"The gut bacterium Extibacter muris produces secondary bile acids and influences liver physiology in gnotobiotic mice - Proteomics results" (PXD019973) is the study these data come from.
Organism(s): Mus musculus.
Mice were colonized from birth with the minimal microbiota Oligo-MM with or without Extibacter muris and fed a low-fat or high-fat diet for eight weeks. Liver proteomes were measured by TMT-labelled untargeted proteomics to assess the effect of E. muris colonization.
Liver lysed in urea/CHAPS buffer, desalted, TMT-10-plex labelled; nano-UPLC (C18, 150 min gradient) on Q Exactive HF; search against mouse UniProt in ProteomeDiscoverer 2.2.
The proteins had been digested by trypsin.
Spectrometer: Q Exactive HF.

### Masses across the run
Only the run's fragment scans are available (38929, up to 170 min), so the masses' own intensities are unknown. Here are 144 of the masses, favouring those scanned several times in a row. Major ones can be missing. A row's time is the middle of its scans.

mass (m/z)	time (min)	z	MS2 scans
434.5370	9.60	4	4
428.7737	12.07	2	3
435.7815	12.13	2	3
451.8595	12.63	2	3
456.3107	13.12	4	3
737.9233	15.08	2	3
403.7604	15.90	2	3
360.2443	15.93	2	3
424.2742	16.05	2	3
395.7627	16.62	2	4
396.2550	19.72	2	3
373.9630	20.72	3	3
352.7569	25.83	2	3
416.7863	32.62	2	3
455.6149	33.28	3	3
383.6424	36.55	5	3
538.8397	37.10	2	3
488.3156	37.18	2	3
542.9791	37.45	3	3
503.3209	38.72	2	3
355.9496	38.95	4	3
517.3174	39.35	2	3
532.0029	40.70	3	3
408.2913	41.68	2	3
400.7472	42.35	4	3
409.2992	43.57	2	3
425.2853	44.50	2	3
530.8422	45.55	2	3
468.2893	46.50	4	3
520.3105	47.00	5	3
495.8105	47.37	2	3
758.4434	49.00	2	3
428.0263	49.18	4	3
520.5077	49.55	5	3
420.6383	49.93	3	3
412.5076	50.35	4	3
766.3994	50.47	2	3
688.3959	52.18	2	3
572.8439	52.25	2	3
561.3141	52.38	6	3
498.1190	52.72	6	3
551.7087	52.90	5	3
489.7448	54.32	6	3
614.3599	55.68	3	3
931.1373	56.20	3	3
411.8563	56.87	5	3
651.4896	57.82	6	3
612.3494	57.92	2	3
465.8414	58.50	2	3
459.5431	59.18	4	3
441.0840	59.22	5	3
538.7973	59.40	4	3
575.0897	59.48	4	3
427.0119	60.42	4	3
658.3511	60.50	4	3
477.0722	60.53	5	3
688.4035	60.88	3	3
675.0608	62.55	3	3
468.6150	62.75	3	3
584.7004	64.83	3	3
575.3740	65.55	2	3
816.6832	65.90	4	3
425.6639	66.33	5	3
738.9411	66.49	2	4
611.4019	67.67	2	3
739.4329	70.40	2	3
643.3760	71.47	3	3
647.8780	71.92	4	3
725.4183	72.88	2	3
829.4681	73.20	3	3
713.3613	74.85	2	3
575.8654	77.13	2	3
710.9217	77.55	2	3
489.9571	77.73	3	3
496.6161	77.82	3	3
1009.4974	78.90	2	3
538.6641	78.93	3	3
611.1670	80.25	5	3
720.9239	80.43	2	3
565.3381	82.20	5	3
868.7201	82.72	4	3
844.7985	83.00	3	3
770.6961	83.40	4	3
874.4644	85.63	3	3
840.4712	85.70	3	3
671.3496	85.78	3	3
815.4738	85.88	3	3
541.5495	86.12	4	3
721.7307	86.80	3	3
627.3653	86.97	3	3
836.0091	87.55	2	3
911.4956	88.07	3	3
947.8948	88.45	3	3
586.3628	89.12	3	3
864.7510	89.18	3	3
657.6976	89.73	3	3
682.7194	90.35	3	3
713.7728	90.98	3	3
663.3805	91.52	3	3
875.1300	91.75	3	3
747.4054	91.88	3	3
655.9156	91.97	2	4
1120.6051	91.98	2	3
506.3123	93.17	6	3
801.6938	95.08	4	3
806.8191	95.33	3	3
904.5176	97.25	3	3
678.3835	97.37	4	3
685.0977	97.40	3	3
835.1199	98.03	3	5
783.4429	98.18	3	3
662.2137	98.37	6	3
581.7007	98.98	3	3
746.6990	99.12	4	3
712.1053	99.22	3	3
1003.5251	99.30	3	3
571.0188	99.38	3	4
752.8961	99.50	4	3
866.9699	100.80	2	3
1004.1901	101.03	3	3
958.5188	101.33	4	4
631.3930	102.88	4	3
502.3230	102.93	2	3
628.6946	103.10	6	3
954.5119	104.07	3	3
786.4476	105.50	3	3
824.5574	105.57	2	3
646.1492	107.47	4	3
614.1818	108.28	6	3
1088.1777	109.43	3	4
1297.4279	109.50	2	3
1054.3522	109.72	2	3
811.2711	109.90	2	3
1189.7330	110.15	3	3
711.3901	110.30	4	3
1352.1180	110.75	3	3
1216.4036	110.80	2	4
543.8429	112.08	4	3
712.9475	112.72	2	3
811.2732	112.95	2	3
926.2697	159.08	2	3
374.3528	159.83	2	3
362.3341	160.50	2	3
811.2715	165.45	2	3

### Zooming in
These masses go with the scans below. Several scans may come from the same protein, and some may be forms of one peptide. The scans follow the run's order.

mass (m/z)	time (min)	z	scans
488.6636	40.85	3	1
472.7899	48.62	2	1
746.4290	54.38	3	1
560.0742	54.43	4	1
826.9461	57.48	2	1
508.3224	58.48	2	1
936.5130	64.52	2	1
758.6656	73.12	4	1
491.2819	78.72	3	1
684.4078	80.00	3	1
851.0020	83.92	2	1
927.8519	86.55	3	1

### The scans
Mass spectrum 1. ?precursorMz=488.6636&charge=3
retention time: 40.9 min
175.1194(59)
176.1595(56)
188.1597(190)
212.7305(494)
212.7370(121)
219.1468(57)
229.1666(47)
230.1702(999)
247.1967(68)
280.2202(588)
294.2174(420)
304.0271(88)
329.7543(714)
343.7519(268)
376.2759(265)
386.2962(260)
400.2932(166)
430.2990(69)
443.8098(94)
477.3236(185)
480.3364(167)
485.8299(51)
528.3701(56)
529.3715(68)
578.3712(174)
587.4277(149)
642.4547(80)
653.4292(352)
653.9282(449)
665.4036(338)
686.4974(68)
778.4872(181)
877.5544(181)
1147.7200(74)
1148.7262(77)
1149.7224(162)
Proposed sequence: [TMT6plex]-K[TMT6plex]VISTTK[TMT6plex]
Confidence: 0.99
From: 2-iminobutanoate/2-iminopropanoate deaminase (Rida, P52760) (or a close relative)
Explained peaks:
- 230.1702: intact tag
- 294.2174: b1^2+
- 665.4036: y4
- 343.7519: b2^2+
- 376.2759: y1
- 477.3236: y2
- 877.5544: y6
- 778.4872: y5
- 578.3712: y3
- 400.2932: b3^2+
- 587.4277: b1
- 443.8098: b4^2+
- 686.4974: b2

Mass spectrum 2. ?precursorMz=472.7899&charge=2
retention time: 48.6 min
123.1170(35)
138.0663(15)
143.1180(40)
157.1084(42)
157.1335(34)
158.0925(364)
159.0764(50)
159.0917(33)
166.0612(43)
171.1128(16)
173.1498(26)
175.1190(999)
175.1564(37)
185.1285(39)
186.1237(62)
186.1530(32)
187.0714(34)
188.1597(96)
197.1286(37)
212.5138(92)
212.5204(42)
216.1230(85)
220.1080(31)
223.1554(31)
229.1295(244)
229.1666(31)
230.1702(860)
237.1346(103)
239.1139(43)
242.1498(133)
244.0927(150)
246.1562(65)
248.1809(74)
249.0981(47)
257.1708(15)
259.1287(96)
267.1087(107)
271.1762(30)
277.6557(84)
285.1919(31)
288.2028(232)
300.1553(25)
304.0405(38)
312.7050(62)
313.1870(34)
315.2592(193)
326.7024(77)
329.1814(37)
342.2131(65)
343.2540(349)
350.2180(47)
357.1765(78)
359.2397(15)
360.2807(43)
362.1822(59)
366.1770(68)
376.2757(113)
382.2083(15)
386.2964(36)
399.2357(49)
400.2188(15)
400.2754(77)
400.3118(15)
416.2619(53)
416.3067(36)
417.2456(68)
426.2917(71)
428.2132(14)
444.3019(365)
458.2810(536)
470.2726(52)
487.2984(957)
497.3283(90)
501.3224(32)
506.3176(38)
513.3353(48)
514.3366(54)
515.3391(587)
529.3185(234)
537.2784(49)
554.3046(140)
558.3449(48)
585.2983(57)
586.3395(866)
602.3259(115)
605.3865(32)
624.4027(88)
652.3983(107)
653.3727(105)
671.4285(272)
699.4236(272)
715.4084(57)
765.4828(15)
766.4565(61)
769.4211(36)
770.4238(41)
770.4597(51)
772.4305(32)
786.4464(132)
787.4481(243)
Proposed sequence: [TMT6plex]-LDAGLAR
Confidence: 0.99
From: Large ribosomal subunit protein uL18 (Rpl5, P47962)
Explained peaks:
- 175.1190: y1
- 487.2984: y5
- 586.3395: b4
- 230.1702: intact tag
- 458.2810: b2
- 158.0925: y1-NH3
- 343.2540: b1
- 671.4285: a5
- 699.4236: b5
- 229.1295: y2-NH3
- 529.3185: b3
- 315.2592: a1
- 244.0927: internal-DAG
- 242.1498: internal-AGL
- 602.3259: y6
- 357.1765: internal-DAGL
- 246.1562: y2
- 342.2131: y3-NH3
- 585.2983: y6-NH3
- 416.2619: y4
- 470.2726: y5-NH3
- 770.4597: b6
- 159.0764: internal-DA-CO
- 399.2357: y4-NH3
- 558.3449: a4
- 157.1084: y1-H2O
- 143.1180: internal-GL-CO
- 185.1285: internal-LA
- 157.1335: internal-LA-CO
- 187.0714: internal-DA
- 313.1870: internal-AGLA
- 501.3224: a3
- 171.1128: internal-GL
- 359.2397: y3

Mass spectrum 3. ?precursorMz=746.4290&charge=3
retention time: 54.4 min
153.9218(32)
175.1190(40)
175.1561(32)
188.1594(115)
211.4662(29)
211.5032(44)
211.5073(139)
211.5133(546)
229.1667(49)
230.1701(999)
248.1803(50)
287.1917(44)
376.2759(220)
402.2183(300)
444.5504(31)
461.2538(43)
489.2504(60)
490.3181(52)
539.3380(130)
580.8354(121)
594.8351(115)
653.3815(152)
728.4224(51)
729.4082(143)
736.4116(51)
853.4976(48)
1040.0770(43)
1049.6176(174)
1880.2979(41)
Proposed sequence: [TMT6plex]-GDSPASSK[TMT6plex]PVSINYK[TMT6plex]
Confidence: 0.99
From: Fibronectin (Fn1, P11276)
Explained peaks:
- 230.1701: intact tag
- 402.2183: b2
- 376.2759: y1
- 1049.6176: y7
- 653.3815: y3
- 539.3380: y2
- 594.8351: b8^2+
- 489.2504: b3
- 736.4116: b11^2+
- 853.4976: y5
- 287.1917: b1
- 461.2538: a3

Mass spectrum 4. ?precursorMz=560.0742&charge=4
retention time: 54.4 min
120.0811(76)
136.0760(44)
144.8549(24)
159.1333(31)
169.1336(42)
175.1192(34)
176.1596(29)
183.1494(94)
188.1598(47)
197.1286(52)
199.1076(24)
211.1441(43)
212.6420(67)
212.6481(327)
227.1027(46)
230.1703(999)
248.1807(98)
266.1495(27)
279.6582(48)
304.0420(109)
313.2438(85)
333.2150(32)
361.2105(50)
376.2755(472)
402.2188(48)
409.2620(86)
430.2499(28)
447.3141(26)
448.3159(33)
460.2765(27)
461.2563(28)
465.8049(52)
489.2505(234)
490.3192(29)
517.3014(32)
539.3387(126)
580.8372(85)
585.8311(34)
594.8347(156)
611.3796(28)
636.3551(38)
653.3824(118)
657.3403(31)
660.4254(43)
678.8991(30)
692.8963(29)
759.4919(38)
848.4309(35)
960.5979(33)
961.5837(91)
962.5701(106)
The same neutral mass as scan 3, in a different charge state and at about the same time. Recurring here: scan 3's b2, b3, b8^2+, y1, y2 and y3.
Proposed sequence: [TMT6plex]-GDSPASSK[TMT6plex]PVSINYK[TMT6plex]
Confidence: 0.99
From: Fibronectin (Fn1, P11276)
Explained peaks:
- 230.1703: intact tag
- 376.2755: y1
- 489.2505: b3
- 594.8347: b8^2+
- 539.3387: y2
- 653.3824: y3
- 402.2188: b2
- 136.0760: imm. Y
- 636.3551: y3-NH3
- 585.8311: b8-H2O^2+
- 657.3403: b5
- 692.8963: b10^2+
- 461.2563: a3

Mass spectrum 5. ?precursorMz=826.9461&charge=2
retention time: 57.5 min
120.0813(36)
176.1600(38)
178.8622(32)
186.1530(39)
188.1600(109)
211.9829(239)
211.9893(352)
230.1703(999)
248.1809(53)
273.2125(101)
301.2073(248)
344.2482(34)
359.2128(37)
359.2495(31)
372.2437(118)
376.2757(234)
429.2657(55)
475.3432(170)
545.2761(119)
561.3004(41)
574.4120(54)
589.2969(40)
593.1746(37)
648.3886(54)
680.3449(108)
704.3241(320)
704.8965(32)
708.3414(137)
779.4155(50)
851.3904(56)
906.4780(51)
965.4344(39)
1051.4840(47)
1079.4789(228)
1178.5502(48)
Proposed sequence: [TMT6plex]-AAGC[Carbamidomethyl]DFNNVVK[TMT6plex]
Confidence: 0.99
From: 2-iminobutanoate/2-iminopropanoate deaminase (Rida, P52760)
Explained peaks:
- 230.1703: intact tag
- 704.3241: b5
- 301.2073: b1
- 376.2757: y1
- 1079.4789: b8
- 475.3432: y2
- 372.2437: b2
- 273.2125: a1
- 851.3904: b6
- 429.2657: b3
- 574.4120: y3
- 1178.5502: b9
- 1051.4840: a8
- 561.3004: a4
- 589.2969: b4
- 965.4344: b7
- 120.0813: imm. F
- 344.2482: a2
- 359.2495: y1-NH3

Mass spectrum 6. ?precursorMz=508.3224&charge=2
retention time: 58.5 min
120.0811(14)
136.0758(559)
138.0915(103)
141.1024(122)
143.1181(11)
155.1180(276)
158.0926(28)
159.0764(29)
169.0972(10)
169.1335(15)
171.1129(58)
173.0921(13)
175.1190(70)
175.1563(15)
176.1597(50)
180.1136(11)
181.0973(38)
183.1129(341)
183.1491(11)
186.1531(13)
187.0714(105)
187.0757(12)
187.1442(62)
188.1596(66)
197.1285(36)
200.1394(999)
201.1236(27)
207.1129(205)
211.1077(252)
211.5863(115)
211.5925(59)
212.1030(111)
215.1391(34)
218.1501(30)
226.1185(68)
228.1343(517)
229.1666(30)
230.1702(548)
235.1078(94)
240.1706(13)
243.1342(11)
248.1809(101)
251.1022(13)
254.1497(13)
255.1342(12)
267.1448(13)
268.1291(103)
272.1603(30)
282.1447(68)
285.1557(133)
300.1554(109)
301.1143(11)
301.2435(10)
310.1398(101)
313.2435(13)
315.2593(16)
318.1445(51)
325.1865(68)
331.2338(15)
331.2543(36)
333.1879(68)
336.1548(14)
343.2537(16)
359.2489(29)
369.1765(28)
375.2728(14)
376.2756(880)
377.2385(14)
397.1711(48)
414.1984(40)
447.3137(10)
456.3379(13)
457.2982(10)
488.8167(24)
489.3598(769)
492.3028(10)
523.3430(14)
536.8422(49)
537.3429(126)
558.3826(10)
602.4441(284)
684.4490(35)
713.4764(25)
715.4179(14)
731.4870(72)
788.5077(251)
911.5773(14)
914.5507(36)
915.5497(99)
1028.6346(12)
Proposed sequence: NLGEILK[TMT6plex]
Confidence: 0.98
From: 2-iminobutanoate/2-iminopropanoate deaminase (Rida, P52760) (or a close relative)
Explained peaks:
- 200.1394: a2
- 376.2756: y1
- 489.3598: y2
- 230.1702: intact tag
- 228.1343: b2
- 602.4441: y3
- 211.1077: b2-NH3
- 788.5077: y5
- 285.1557: b3
- 300.1554: internal-LGE
- 187.0714: internal-GE
- 268.1291: b3-NH3
- 731.4870: y4
- 282.1447: internal-LGE-H2O
- 171.1129: internal-LG
- 397.1711: b4-NH3
- 414.1984: b4
- 215.1391: internal-EI-CO
- 359.2489: y1-NH3
- 159.0764: internal-GE-CO
- 713.4764: y4-H2O
- 267.1448: b3-H2O
- 143.1181: internal-LG-CO
- 243.1342: internal-EI

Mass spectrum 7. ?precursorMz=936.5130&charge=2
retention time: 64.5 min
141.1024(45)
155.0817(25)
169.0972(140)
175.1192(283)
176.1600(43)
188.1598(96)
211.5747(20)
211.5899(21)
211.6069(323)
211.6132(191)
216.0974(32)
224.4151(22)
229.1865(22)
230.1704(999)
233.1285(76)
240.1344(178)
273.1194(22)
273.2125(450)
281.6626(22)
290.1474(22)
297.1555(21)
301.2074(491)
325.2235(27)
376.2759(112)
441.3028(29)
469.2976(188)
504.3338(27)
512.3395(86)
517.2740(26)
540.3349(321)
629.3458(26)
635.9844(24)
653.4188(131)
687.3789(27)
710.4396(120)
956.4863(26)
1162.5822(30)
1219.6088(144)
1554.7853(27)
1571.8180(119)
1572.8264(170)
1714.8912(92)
Proposed sequence: [TMT6plex]-APAAIGPYSQAVQVDR
Confidence: 0.99
From: 2-iminobutanoate/2-iminopropanoate deaminase (Rida, P52760)
Explained peaks:
- 230.1704: intact tag
- 301.2074: b1
- 273.2125: a1
- 540.3349: b4
- 175.1192: y1
- 469.2976: b3
- 240.1344: internal-PAA
- 1572.8264: y15 M+1
- 1219.6088: y11
- 169.0972: internal-PA
- 653.4188: b5
- 710.4396: b6
- 1571.8180: y15
- 512.3395: a4
- 141.1024: internal-PA-CO
- 216.0974: internal-SQ
- 1162.5822: y10
- 441.3028: a3
- 687.3789: y6
- 1554.7853: y15-NH3
- 517.2740: y4
- 155.0817: internal-GP
- 273.1194: y2-NH3
- 290.1474: y2

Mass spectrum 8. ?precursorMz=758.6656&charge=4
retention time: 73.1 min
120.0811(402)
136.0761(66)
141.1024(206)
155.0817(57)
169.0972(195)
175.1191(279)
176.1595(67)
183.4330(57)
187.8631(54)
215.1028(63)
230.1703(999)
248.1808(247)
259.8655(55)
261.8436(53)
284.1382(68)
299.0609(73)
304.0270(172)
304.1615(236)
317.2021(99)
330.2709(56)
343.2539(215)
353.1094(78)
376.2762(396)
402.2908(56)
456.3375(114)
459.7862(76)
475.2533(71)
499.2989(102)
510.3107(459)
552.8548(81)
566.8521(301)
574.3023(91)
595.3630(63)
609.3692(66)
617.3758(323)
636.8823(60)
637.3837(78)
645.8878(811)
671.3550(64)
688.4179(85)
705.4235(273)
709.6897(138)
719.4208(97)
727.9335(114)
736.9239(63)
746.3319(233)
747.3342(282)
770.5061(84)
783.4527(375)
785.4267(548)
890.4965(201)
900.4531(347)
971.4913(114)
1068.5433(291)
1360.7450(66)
Proposed sequence: [TMT6plex]-TK[TMT6plex]TETITGFQVDAIPAN[Deamidated]GQTPVQR
Confidence: 0.99
From: Fibronectin (Fn1, P11276)
Explained peaks:
- 230.1703: intact tag
- 645.8878: b8^2+
- 785.4267: y7
- 510.3107: b5^2+
- 120.0811: imm. F
- 783.4527: b10^2+
- 900.4531: y8
- 617.3758: b7^2+
- 566.8521: b6^2+
- 1068.5433: y10
- 175.1191: y1
- 141.1024: internal-PA-CO
- 890.4965: b12^2+
- 169.0972: internal-PA
- 971.4913: y9
- 499.2989: y4
- 719.4208: b9^2+
- 637.3837: b8-H2O^2+ M+1
- 459.7862: b4^2+
- 215.1028: internal-VD
- 636.8823: b8-H2O^2+

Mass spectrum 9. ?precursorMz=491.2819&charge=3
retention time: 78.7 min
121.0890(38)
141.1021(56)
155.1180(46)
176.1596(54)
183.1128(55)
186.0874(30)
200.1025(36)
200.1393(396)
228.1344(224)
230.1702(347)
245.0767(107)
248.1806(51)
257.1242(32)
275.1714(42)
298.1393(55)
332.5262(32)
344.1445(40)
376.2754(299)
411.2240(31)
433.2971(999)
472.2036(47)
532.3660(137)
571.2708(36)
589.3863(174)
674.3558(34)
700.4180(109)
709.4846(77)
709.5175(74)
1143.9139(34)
Proposed sequence: NIEDVIAQGVGK[TMT6plex]
Confidence: 0.99
From: Large ribosomal subunit protein P2 (Rplp2, P99027)
Explained peaks:
- 433.2971: y2
- 200.1393: a2
- 230.1702: intact tag
- 376.2754: y1
- 228.1344: b2
- 589.3863: y4
- 532.3660: y3
- 700.4180: y5-NH3
- 245.0767: internal-ED
- 472.2036: b4
- 344.1445: internal-EDV
- 200.1025: internal-AQ
- 571.2708: b5
- 257.1242: internal-AQG
- 186.0874: internal-QG

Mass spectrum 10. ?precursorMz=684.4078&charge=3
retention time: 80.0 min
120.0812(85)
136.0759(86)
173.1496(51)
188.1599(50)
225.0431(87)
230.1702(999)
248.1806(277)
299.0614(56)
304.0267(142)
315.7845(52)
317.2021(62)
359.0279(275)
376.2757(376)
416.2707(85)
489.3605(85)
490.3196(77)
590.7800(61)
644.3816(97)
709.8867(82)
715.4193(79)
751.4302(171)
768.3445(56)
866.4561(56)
Proposed sequence: [TMT6plex]-SVVEALK[TMT6plex]DNFNK[TMT6plex]
Confidence: 0.99
From: Ribosome-recycling factor, mitochondrial (Mrrf, Q9D6S7)
Explained peaks:
- 230.1702: intact tag
- 376.2757: y1
- 751.4302: y4
- 644.3816: b4
- 120.0812: imm. F
- 416.2707: b2
- 715.4193: b5
- 490.3196: y2
- 317.2021: b1
- 866.4561: y5

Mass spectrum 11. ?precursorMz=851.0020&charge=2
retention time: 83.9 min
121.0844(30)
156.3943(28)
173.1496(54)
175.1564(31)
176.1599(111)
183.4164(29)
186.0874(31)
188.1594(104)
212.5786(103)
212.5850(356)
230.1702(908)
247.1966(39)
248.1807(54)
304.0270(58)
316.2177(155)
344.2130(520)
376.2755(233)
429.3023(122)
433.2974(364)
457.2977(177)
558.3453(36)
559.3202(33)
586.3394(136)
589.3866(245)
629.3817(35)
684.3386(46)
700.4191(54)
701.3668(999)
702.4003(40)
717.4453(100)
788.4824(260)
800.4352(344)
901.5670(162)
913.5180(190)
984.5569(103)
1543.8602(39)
Relative to scan 9, the neutral mass is about 229.17 Da heavier. Shared peaks include that scan's y1, y2 and y4. Moved by the same mass: scan 9's b2 to 457.2977, b4 to 701.3668, b5 to 800.4352.
Proposed sequence: [TMT6plex]-NIEDVIAQGVGK[TMT6plex]
Confidence: 0.99
From: Large ribosomal subunit protein P2 (Rplp2, P99027)
Explained peaks:
- 701.3668: b4
- 230.1702: intact tag
- 344.2130: b1
- 433.2974: y2
- 800.4352: b5
- 788.4824: y6
- 589.3866: y4
- 376.2755: y1
- 913.5180: b6
- 457.2977: b2
- 901.5670: y7
- 316.2177: a1
- 586.3394: b3
- 429.3023: a2
- 984.5569: b7
- 717.4453: y5
- 700.4191: y5-NH3
- 684.3386: b4-NH3
- 186.0874: internal-QG

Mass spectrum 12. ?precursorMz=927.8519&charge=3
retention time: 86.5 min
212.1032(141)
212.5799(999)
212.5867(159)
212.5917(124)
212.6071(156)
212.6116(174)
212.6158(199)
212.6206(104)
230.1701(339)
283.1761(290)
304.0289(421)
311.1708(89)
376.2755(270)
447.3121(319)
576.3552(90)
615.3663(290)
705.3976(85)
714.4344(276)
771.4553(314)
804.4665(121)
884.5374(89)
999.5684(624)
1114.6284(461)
Proposed sequence: [TMT6plex]-ISGQVGLDPSSGQLVPGGVVEEAK[TMT6plex]
Confidence: 0.90
From: 2-iminobutanoate/2-iminopropanoate deaminase (Rida, P52760)
Explained peaks:
- 999.5684: b8
- 1114.6284: y9
- 230.1701: intact tag
- 447.3121: y2
- 771.4553: b6
- 615.3663: b4
- 714.4344: b5
- 376.2755: y1
- 212.1032: internal-PGG
- 804.4665: y5
- 576.3552: y3
- 311.1708: internal-VPGG
- 884.5374: b7
- 705.3976: y4

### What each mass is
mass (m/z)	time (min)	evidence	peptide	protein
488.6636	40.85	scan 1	[TMT6plex]-K[TMT6plex]VISTTK[TMT6plex]	Rida (or a close relative)
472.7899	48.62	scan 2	[TMT6plex]-LDAGLAR	Rpl5
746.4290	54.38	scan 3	[TMT6plex]-GDSPASSK[TMT6plex]PVSINYK[TMT6plex]	Fn1
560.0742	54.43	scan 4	[TMT6plex]-GDSPASSK[TMT6plex]PVSINYK[TMT6plex]	Fn1
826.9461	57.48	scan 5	[TMT6plex]-AAGC[Carbamidomethyl]DFNNVVK[TMT6plex]	Rida
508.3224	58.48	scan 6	NLGEILK[TMT6plex]	Rida (or a close relative)
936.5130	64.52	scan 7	[TMT6plex]-APAAIGPYSQAVQVDR	Rida
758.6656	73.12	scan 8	[TMT6plex]-TK[TMT6plex]TETITGFQVDAIPAN[Deamidated]GQTPVQR	Fn1
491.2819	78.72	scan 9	NIEDVIAQGVGK[TMT6plex]	Rplp2
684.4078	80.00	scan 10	[TMT6plex]-SVVEALK[TMT6plex]DNFNK[TMT6plex]	Mrrf
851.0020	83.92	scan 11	[TMT6plex]-NIEDVIAQGVGK[TMT6plex]	Rplp2
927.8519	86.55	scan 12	[TMT6plex]-ISGQVGLDPSSGQLVPGGVVEEAK[TMT6plex]	Rida

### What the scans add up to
- Scans 1, 5, 6, 7 and 12: 5 peptides of 2-iminobutanoate/2-iminopropanoate deaminase (Rida, P52760). These scans cover residues 7-29, 33-56 and 61-78 of its 135 residues. 2 of the peptides could also come from a close relative.
- Scans 3, 4 and 8: 2 peptides of Fibronectin (Fn1, P11276). These scans cover residues 1615-1629 and 1926-1949 of its 2477 residues.